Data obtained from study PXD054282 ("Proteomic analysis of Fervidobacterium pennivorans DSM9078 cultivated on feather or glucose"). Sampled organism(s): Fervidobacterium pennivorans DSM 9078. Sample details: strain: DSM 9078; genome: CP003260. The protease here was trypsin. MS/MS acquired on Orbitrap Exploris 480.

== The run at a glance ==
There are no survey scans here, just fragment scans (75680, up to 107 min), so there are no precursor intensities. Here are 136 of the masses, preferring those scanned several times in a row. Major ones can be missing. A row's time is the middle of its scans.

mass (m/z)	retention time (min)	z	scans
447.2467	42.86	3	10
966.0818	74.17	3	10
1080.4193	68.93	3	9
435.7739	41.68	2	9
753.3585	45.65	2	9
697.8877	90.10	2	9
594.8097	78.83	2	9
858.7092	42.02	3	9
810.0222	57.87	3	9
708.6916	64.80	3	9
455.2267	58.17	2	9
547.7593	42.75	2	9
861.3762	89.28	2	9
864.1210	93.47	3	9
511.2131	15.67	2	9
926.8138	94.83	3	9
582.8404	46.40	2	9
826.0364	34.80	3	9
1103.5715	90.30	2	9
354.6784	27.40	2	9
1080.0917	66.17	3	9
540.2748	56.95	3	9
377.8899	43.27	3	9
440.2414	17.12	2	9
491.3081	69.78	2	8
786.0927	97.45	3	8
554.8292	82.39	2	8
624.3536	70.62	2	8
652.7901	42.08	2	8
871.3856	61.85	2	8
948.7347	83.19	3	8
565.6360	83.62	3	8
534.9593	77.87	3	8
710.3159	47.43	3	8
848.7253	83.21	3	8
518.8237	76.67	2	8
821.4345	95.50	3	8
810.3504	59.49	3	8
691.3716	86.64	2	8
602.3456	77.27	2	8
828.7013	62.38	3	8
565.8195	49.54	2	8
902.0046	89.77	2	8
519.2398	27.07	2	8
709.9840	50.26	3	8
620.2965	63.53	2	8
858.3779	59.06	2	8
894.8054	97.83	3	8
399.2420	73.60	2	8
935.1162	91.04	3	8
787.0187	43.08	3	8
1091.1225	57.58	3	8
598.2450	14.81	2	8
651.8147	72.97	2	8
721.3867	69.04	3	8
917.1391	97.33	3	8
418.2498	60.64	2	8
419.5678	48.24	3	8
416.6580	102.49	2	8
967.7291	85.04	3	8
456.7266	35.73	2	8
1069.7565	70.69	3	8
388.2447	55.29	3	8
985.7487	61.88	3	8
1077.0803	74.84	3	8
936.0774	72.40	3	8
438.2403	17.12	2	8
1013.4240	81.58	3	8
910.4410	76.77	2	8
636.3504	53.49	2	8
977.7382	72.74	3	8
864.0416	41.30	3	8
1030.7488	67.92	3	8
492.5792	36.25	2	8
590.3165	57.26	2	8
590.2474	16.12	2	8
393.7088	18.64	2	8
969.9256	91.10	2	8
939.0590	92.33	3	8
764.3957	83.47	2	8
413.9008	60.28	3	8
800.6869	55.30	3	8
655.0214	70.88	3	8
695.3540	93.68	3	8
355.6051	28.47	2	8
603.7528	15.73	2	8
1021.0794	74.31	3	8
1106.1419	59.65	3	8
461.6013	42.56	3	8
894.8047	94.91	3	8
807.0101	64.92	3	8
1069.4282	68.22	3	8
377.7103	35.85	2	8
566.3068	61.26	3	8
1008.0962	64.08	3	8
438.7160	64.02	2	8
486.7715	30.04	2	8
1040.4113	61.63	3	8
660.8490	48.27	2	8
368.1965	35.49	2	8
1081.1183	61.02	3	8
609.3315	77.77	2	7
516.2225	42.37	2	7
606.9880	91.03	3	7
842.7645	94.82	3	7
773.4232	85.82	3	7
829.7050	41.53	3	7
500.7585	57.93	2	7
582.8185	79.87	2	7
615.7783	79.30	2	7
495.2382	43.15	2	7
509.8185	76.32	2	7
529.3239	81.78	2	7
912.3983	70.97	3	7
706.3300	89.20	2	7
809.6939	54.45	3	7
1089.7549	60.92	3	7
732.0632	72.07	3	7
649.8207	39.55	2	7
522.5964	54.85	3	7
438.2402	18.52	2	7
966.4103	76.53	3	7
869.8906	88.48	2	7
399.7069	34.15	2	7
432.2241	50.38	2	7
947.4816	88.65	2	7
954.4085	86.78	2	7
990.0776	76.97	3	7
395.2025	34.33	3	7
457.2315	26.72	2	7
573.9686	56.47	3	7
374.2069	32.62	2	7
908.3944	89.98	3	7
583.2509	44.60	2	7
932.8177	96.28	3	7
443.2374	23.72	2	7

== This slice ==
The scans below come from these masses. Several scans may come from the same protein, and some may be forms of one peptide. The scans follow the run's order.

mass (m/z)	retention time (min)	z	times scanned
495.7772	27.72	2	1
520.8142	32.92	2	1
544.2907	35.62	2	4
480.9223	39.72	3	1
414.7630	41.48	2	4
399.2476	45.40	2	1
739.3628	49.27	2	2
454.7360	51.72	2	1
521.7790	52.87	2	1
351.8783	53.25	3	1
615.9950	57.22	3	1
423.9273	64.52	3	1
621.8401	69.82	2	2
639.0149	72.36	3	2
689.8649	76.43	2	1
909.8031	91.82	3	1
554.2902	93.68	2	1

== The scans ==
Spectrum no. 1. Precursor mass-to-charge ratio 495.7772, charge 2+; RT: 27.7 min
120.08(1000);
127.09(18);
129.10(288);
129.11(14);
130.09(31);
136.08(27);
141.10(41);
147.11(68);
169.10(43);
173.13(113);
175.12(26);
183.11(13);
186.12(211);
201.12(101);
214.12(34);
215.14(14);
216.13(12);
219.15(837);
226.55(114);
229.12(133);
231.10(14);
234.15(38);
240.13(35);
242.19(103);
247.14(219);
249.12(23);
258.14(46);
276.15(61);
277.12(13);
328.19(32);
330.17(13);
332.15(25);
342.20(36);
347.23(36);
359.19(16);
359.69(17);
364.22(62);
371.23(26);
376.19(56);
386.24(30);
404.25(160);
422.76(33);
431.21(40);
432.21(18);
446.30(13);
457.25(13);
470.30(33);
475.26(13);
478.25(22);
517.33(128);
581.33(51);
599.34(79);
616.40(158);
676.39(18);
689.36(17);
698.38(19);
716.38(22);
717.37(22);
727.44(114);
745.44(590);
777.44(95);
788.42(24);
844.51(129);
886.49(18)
Annotation: y1 147.11, y2 234.15, y3 347.23, y4 446.30, y6 676.39, y7 777.44, b2 214.12, y1-H2O 129.10, y1-NH3 130.09, y2-H2O 216.13, y4-NH3++ 215.14, a2 186.12
Proposed peptide: NVTTEVISK [probable]
Source protein: UPF0597 protein Ferpe_1663 (Ferpe_1663, H9UDX8)
Another precursor seems to contribute: FVEVIKEK, charge 2, m/z 496.29; its peaks: b2 247.14, y2 276.15, b3 376.19, y3 404.25, b4 475.26, y4 517.33, y5 616.40, y6 745.44, y7 844.51

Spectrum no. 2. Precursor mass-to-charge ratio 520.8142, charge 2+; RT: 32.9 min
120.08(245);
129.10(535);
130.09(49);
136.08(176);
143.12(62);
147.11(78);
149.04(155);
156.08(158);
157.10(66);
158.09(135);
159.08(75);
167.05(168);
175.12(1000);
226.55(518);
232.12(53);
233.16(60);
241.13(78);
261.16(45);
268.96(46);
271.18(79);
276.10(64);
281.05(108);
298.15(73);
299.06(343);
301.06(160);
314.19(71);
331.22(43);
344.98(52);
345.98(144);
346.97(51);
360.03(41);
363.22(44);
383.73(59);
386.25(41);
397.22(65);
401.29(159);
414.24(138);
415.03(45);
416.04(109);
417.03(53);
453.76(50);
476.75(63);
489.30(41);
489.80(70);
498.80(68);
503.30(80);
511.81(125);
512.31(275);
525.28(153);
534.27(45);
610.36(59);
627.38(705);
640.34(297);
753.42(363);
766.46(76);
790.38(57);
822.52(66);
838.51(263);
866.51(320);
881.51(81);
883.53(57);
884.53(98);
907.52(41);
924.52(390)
Annotation: y1 175.12, y3 401.29, y5 627.38, y5++ 314.19, y7 884.53, b2 157.10, b4 414.24, b6 640.34, b7 753.42, b8 866.51, y1-NH3 158.09, y2-NH3 271.18, y5-NH3 610.36, y6-NH3 766.46, y6-NH3++ 383.73, y8-NH3 924.52, b4-NH3 397.22, a2 129.10, a4 386.25, a8 838.51, precursor-H2O++ 511.81, precursor-NH3++ 512.31, internal GT 159.08
Proposed peptide: VGTRPEIIR [probable]
Source protein: UDP-N-acetylglucosamine 2-epimerase (Ferpe_0106, H9U9S5)

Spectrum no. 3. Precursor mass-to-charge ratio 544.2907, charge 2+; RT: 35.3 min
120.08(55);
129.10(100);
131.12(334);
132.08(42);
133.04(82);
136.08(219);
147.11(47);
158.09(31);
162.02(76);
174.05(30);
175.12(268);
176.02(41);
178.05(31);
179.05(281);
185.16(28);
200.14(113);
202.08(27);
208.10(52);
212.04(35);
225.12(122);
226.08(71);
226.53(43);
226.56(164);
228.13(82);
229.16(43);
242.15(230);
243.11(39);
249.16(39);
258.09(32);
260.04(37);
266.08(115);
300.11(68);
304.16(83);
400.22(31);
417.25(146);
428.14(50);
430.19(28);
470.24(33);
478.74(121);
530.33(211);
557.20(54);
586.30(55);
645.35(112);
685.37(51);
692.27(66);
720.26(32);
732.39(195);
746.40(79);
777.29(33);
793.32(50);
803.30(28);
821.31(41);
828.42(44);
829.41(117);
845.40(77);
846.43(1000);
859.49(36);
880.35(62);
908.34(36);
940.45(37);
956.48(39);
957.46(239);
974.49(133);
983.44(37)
Annotation: y1 175.12, y2 304.16, y3 417.25, y4 530.33, y5 645.35, y6 732.39, y7 846.43, y8 974.49, b2 242.15, y1-NH3 158.09, y3-NH3 400.22, y7-H2O 828.42, y7-NH3 829.41, y8-H2O 956.48, y8-NH3 957.46, y8-H2O++ 478.74, b2-NH3 225.12, internal NS 202.08, internal QN 243.11, internal NSDI 430.19
Proposed peptide: IQNSDILER [confident]
Source protein: UDP-N-acetylglucosamine 2-epimerase (Ferpe_0106, H9U9S5)

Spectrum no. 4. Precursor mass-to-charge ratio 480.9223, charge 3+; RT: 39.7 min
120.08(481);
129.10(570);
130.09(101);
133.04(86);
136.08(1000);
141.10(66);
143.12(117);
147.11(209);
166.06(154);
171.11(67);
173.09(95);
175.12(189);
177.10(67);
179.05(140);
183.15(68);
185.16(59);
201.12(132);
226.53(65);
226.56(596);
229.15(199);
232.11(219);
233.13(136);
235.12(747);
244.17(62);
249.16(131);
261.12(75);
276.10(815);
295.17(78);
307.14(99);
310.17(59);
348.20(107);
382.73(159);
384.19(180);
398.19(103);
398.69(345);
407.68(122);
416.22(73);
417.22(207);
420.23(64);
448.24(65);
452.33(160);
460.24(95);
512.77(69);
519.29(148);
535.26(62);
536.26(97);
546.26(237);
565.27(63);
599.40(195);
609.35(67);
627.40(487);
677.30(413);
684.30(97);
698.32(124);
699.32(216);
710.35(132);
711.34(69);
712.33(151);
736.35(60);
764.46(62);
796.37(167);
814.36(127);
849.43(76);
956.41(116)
Annotation: y1 175.12, y4 417.22, y5 546.26, y6 677.30, y7 814.36, y7++ 407.68, b5 627.40, b6++ 382.73, b8++ 512.77, a5 599.40, F immonium 120.08
Proposed peptide: RIPIFHMEAGNR [probable]
Source protein: UDP-N-acetylglucosamine 2-epimerase (Ferpe_0106, H9U9S5)

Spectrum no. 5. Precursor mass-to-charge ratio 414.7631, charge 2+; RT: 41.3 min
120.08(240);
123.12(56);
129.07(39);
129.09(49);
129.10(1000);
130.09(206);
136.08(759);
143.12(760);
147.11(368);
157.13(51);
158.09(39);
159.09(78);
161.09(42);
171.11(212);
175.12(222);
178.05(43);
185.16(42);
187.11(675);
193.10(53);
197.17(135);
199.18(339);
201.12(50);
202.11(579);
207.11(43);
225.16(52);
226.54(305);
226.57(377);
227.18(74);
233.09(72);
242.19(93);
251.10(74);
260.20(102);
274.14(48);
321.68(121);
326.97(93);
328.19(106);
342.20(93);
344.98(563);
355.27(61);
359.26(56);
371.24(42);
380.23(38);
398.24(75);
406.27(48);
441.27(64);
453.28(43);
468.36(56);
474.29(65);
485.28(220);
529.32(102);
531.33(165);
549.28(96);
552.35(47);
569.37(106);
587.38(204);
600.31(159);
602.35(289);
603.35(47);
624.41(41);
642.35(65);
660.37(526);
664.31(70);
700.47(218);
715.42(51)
Annotation: y1 147.11, y2 260.20, y3 359.26, y4 474.29, y5 587.38, y6 700.47, y1-H2O 129.10, y1-NH3 130.09, y2-H2O 242.19, y5-H2O 569.37
Proposed peptide: QLIDVLK [probable]
Source protein: Transposase, IS605 OrfB family, central region (Ferpe_0588, H9UB25)

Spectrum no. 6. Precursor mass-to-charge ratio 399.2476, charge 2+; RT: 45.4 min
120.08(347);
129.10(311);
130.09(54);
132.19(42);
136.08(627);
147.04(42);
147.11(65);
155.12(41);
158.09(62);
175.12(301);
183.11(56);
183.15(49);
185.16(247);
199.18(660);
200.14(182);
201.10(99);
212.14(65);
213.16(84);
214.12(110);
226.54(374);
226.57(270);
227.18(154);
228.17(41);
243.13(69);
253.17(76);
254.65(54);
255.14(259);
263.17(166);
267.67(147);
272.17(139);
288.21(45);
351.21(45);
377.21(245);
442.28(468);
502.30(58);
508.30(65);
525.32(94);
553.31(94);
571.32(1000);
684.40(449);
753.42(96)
Annotation: y1 175.12, y2 272.17, y4 442.28, y5 571.32, y6 684.40, b2 227.18, y1-NH3 158.09, y2-NH3 255.14, y5-H2O 553.31, a2 199.18, internal LE 243.13
Proposed peptide: ILEGIPR [confident]
Source protein: UPF0597 protein Ferpe_1663 (Ferpe_1663, H9UDX8)

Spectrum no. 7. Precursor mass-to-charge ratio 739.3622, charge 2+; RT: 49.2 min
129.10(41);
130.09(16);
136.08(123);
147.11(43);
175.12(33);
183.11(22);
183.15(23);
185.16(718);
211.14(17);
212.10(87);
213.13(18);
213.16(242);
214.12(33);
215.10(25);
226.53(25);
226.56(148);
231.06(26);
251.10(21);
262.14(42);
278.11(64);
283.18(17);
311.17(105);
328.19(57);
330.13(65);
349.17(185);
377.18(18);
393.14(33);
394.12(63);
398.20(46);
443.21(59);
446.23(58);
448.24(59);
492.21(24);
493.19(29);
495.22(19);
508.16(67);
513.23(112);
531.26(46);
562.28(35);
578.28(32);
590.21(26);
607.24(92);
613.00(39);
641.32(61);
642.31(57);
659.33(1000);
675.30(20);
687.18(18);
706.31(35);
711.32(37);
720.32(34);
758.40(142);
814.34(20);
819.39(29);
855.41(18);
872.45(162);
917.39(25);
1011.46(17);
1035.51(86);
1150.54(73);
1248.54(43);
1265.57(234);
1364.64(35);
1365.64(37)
Annotation: y1 147.11, y2 262.14, y3 349.17, y4 448.24, y5 562.28, y6 659.33, y7 758.40, y8 872.45, y9 1035.51, y10 1150.54, y11 1265.57, y12 1364.64, b2 213.16, b3 328.19, b4 443.21, b6 720.32, b7 819.39, y1-H2O 129.10, y1-NH3 130.09, y6-H2O 641.32, y6-NH3 642.31, y8-NH3 855.41, y11-NH3 1248.54, a2 185.16, internal PN 212.10, internal NV 214.12, internal VD 215.10, internal DD 231.06, internal YN 278.11, internal NVP 311.17, internal VDD 330.13, internal DYN 393.14, internal DDY 394.12, internal PNVS 398.20, internal DYNV 492.21, internal VDDY 493.19, internal PNVSD 513.23, Y immonium 136.08, y12 isotope 1365.64
Proposed peptide: IVDDYNVPNVSDK [confident]
Source protein: UDP-N-acetylglucosamine 2-epimerase (Ferpe_0106, H9U9S5)

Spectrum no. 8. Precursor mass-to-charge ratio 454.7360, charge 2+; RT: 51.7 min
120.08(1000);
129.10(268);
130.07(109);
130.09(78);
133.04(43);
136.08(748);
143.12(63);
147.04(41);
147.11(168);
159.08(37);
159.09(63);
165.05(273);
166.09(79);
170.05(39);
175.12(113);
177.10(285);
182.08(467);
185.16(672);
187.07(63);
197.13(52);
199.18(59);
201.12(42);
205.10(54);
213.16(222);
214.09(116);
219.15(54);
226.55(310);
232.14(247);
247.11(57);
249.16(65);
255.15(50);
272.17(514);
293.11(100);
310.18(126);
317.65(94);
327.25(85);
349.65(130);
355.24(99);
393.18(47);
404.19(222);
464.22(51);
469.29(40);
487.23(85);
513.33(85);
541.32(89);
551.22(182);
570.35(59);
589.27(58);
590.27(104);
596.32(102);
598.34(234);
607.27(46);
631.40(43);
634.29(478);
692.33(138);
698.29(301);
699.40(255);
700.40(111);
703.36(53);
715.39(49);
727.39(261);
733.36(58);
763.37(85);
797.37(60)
Annotation: y1 182.08, b3 355.24, b4 541.32, b5 598.34, b6 727.39, y2-H2O 293.11, a3 327.25, a4 513.33, a5 570.35, Y immonium 136.08, W immonium 159.09
Proposed peptide: RVVWGEY [likely]
Source protein: UDP-N-acetylglucosamine 2-epimerase (Ferpe_0106, H9U9S5), if the peptide is right

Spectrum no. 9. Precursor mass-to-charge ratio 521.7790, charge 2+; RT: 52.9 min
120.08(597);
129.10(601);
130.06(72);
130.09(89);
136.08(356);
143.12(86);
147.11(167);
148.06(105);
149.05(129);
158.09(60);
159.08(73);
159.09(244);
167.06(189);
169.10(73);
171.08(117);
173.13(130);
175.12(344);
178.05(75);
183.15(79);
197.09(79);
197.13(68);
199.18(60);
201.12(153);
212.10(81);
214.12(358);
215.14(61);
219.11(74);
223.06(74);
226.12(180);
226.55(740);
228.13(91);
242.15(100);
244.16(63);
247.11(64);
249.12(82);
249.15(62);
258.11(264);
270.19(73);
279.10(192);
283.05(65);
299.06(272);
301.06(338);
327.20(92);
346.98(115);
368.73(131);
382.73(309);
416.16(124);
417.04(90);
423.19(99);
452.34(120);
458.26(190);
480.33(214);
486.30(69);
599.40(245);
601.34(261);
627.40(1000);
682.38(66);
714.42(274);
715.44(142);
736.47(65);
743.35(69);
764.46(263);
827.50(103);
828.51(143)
Compared with scan 4, this peptide measures about 398.20 Da lighter. The peaks in common include that scan's b5 and b6++. Shifted by that mass: scan 4's y5 to 148.06 (y1 here), y6 to 279.10 (y2 here), y7 to 416.16 (y3 here).
Annotation: y1 148.06, y2 279.10, y3 416.16, b2 270.19, b4 480.33, b5 627.40, b6 764.46, b6++ 382.73, a4 452.34, a5 599.40, F immonium 120.08
Proposed peptide: RIPIFHME [probable]
Source protein: UDP-N-acetylglucosamine 2-epimerase (Ferpe_0106, H9U9S5)

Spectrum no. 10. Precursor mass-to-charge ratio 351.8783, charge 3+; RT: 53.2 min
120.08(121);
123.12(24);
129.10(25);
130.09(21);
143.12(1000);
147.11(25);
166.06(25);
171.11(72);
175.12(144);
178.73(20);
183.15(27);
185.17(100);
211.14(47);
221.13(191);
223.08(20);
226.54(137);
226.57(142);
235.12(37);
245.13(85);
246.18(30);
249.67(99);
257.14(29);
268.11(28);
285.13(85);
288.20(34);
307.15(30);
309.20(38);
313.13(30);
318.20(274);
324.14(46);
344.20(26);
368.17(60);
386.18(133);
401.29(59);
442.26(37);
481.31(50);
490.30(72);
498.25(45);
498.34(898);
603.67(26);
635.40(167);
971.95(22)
Annotation: y1 175.12, y2 288.20, y3 401.29, y4 498.34, y4++ 249.67, y5 635.40, y5++ 318.20, y7++ 442.26, b2 171.11, y4-NH3 481.31, a2 143.12, internal PL-CO 183.15, internal PL 211.14, internal HP 235.12, internal FH-CO 257.14, internal FH 285.13, internal TFH-H2O 368.17, internal TFH 386.18, F immonium 120.08
Proposed peptide: GITFHPLIR [confident]
Source protein: UDP-N-acetylglucosamine 2-epimerase (Ferpe_0106, H9U9S5)

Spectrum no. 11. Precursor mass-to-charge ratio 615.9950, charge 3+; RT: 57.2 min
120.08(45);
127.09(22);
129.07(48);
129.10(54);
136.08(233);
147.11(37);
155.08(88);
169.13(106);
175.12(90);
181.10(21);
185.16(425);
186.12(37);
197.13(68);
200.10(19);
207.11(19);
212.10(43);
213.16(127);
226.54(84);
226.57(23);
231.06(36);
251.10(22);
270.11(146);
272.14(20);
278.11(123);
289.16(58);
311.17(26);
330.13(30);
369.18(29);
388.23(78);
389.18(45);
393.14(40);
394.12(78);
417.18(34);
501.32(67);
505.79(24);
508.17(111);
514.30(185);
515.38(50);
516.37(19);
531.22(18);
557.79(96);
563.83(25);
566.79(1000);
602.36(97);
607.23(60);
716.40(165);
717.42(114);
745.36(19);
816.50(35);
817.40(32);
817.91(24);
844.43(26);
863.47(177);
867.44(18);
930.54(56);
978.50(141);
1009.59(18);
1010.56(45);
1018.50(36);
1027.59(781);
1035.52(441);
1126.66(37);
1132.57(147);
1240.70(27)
Against scan 7, this peptide measures about 368.25 Da heavier. The peaks in common include scan 7's b2. Moved by the same mass: that scan's y1 to 515.38 (y4 here), y3 to 717.42 (y6 here), y4 to 816.50 (y7 here), y5 to 930.54 (y8 here), y6 to 1027.59 (y9 here).
Annotation: y1 175.12, y4 515.38, y6 717.42, y7 816.50, y8 930.54, y9 1027.59, y9++ 514.30, y10 1126.66, y10++ 563.83, y11 1240.70, y14++ 817.40, b2 213.16, y9-H2O 1009.59, y9-NH3 1010.56, y9-NH3++ 505.79, a2 185.16, internal NVP 311.17, internal VDD 330.13, internal DYN 393.14, internal DDY 394.12, internal DDYN 508.17, Y immonium 136.08
Proposed peptide: IVDDYNVPNVSDKIVR [confident]
Source protein: UDP-N-acetylglucosamine 2-epimerase (Ferpe_0106, H9U9S5)

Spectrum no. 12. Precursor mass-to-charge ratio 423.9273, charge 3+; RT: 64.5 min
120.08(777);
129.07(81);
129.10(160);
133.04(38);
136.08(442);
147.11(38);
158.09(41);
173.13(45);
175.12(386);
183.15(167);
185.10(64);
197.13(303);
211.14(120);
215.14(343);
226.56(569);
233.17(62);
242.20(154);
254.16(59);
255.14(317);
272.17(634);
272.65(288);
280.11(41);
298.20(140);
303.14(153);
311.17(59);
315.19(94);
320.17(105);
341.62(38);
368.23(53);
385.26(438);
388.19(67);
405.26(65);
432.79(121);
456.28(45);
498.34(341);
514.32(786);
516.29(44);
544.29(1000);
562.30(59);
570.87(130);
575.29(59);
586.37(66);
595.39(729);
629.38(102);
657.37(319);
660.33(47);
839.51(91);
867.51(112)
Annotation: y1 175.12, y2 272.17, y3 385.26, y4 498.34, y5 595.39, y5++ 298.20, y7++ 432.79, y8++ 514.32, y9++ 570.87, b4 562.30, y1-NH3 158.09, y2-H2O 254.16, y2-NH3 255.14, y3-NH3 368.23, b3-H2O 388.19, b4-H2O 544.29, b4-H2O++ 272.65, b5-H2O 657.37, b7-H2O 867.51, a2 215.14, internal IP-CO 183.15, internal IP 211.14, internal YR 320.17, Y immonium 136.08
Proposed peptide: EIYRIPIIPR [confident]
Source protein: Glycosyltransferase (Ferpe_0103, H9U9S2)

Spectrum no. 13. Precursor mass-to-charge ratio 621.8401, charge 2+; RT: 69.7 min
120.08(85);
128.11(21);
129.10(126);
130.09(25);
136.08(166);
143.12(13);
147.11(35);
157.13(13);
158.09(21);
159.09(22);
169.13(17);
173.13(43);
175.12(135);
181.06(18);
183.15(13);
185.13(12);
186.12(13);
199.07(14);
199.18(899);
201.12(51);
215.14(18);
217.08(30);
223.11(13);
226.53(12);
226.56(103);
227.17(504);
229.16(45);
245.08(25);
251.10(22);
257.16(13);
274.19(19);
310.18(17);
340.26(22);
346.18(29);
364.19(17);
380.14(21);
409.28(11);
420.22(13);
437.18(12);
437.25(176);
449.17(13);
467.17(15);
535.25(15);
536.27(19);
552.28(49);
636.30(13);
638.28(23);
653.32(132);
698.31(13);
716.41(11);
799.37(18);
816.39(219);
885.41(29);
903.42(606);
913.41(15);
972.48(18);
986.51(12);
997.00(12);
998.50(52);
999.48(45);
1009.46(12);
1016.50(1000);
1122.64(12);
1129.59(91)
Annotation: y1 175.12, y2 274.19, y3 437.25, y4 552.28, y5 653.32, y6 816.39, y7 903.42, y8 1016.50, y9 1129.59, b2 227.17, b3 340.26, y1-NH3 158.09, y2-NH3 257.16, y3-NH3 420.22, y4-NH3 535.25, y5-NH3 636.30, y6-NH3 799.37, y7-H2O 885.41, y8-H2O 998.50, y8-NH3 999.48, b4-H2O 409.28, a2 199.18, internal LS-CO 173.13, internal TD-H2O 199.07, internal LS 201.12, internal TD 217.08, internal SY-CO 223.11, internal SY 251.10, internal LSY-H2O 346.18, internal LSY 364.19, internal YTD 380.14, internal SYTD 467.17, Y immonium 136.08
Proposed peptide: IILSYTDYVR [confident]
Source protein: UDP-N-acetylglucosamine 2-epimerase (Ferpe_0106, H9U9S5)

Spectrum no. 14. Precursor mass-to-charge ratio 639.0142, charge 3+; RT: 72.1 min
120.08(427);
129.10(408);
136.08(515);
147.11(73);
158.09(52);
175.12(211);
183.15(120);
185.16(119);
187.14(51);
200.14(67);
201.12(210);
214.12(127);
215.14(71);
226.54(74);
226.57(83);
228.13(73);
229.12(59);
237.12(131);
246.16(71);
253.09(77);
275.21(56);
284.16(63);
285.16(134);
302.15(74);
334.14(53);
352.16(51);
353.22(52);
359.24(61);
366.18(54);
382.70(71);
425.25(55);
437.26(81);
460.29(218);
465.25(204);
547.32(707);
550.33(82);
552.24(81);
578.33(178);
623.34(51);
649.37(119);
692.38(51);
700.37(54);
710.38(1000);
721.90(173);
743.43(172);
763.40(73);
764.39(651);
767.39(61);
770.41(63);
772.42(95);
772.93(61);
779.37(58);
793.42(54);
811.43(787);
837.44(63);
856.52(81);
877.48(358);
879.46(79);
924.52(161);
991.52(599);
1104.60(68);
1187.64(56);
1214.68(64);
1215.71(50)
Annotation: y1 175.12, y2 246.16, y3 359.24, y4 460.29, y5 547.32, y6 710.38, y7 811.43, y8 924.52, b4 465.25, b5 578.33, b6 649.37, b7 764.39, b7++ 382.70, b8 877.48, b9 991.52, b10 1104.60, y1-NH3 158.09, y6-H2O 692.38, y7-H2O 793.42, b11-H2O 1187.64, a2 185.16, a5 550.33, internal LT-CO 187.14, internal IN-CO 200.14, internal LT 215.14, internal IN 228.13, internal DH 253.09, internal DHI 366.18, Y immonium 136.08
Proposed peptide: IVDHIADINLTYSTIAR [confident]
Source protein: UDP-N-acetylglucosamine 2-epimerase (Ferpe_0106, H9U9S5)

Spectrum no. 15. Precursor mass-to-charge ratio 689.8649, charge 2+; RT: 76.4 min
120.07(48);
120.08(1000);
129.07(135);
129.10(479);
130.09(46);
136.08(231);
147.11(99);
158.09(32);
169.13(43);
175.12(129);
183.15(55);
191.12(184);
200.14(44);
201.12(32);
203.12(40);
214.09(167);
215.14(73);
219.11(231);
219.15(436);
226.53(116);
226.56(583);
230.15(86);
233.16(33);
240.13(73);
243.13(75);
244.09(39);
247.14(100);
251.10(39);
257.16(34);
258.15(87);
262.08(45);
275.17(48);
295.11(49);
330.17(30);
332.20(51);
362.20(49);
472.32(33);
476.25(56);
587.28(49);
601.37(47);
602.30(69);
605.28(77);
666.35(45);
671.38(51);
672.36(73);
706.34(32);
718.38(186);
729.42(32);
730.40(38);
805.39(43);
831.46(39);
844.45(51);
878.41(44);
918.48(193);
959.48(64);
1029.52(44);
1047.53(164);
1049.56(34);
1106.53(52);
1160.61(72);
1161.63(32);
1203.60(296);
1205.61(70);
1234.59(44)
Annotation: y1 147.11, y4 362.20, y5 476.25, y6 605.28, y7 718.38, y8 831.46, y9 918.48, y10 1047.53, y11 1160.61, b2 219.11, b3 332.20, y1-H2O 129.10, y1-NH3 130.09, y2-H2O 230.15, y6-H2O 587.28, y10-H2O 1029.52, a2 191.12, internal IES 330.17, F immonium 120.08
Proposed peptide: AFIESILENGGTK [confident]
Source protein: Glycosyltransferase (Ferpe_0103, H9U9S2)

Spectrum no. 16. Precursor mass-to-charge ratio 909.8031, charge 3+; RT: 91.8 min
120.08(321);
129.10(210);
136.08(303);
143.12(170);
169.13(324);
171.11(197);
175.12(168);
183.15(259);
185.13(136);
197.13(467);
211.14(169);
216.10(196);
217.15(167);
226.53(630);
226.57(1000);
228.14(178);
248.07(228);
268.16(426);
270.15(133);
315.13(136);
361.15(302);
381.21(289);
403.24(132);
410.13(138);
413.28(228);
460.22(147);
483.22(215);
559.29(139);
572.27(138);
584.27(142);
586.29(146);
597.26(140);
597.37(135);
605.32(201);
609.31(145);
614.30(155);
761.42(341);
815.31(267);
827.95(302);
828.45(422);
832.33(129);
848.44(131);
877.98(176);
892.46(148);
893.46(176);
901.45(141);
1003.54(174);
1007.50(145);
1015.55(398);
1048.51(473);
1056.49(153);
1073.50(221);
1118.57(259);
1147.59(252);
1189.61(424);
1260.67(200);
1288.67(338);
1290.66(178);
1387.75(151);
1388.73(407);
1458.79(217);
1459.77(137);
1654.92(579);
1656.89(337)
Annotation: y5 605.32, y7 761.42, y7++ 381.21, y9 1003.54, y10 1118.57, y11 1189.61, y12 1288.67, y13 1387.75, y14 1458.79, y16 1654.92, y16++ 827.95, b11 1073.50, y1-H2O 129.10, b7-NH3 597.26, b11-NH3 1056.49, internal PVA 268.16, internal ISC(cam) 361.15, internal SC(cam)IV 460.22, y16++ isotope 828.45
Proposed peptide: GSGNQGISC(cam)IVPVAVVADELGVSQDKK [probable]
Source protein: UPF0597 protein Ferpe_1663 (Ferpe_1663, H9UDX8)

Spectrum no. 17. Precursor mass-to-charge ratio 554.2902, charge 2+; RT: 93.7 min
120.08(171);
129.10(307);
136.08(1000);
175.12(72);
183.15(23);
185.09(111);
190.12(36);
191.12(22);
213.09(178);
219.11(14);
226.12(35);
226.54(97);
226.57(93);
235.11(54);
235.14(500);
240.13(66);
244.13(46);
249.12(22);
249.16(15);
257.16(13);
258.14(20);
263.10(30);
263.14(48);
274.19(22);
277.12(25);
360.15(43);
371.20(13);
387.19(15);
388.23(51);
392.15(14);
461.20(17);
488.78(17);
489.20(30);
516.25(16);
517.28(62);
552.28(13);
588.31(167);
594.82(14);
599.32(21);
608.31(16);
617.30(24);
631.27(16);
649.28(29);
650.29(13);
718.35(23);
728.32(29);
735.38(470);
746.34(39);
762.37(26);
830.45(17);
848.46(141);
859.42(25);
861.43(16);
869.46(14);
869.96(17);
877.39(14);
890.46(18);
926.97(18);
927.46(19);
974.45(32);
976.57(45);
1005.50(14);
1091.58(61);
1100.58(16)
Annotation: no ion series assigned
Proposed peptide: no confident match

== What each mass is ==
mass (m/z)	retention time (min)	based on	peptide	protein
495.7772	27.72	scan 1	NVTTEVISK	UPF0597 protein Ferpe_1663 (H9UDX8)
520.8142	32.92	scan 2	VGTRPEIIR	UDP-N-acetylglucosamine 2-epimerase (H9U9S5)
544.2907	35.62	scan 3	IQNSDILER	UDP-N-acetylglucosamine 2-epimerase (H9U9S5)
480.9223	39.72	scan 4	RIPIFHMEAGNR	UDP-N-acetylglucosamine 2-epimerase (H9U9S5)
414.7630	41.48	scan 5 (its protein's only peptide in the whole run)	QLIDVLK	Transposase, IS605 OrfB family, central region (H9UB25) (rests on one peptide)
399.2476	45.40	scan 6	ILEGIPR	UPF0597 protein Ferpe_1663 (H9UDX8)
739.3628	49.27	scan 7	IVDDYNVPNVSDK	UDP-N-acetylglucosamine 2-epimerase (H9U9S5)
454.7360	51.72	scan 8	RVVWGEY (uncertain)	UDP-N-acetylglucosamine 2-epimerase (H9U9S5), if the peptide is right
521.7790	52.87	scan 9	RIPIFHME	UDP-N-acetylglucosamine 2-epimerase (H9U9S5)
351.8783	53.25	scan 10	GITFHPLIR	UDP-N-acetylglucosamine 2-epimerase (H9U9S5)
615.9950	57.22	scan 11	IVDDYNVPNVSDKIVR	UDP-N-acetylglucosamine 2-epimerase (H9U9S5)
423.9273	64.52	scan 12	EIYRIPIIPR	Glycosyltransferase (H9U9S2)
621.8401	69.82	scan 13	IILSYTDYVR	UDP-N-acetylglucosamine 2-epimerase (H9U9S5)
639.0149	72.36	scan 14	IVDHIADINLTYSTIAR	UDP-N-acetylglucosamine 2-epimerase (H9U9S5)
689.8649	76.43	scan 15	AFIESILENGGTK	Glycosyltransferase (H9U9S2)
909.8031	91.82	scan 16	GSGNQGISC(cam)IVPVAVVADELGVSQDKK	UPF0597 protein Ferpe_1663 (H9UDX8)
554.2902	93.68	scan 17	unassigned	-

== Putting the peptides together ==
- Scans 1, 6 and 16: 3 peptides of UPF0597 protein Ferpe_1663 (Ferpe_1663, H9UDX8). These scans cover residues 128-136, 248-254 and 276-302 of its 438 residues.
- Scans 2, 3, 4, 7, 9, 10, 11, 13 and 14: 9 peptides of UDP-N-acetylglucosamine 2-epimerase (Ferpe_0106, H9U9S5). These scans cover residues 10-18, 113-124, 138-154, 185-193, 252-260 and 343-368 of its 375 residues. Scan 8 may belong here too.
- Scans 12 and 15: 2 peptides of Glycosyltransferase (Ferpe_0103, H9U9S2). These scans cover residues 65-74 and 178-190 of its 409 residues.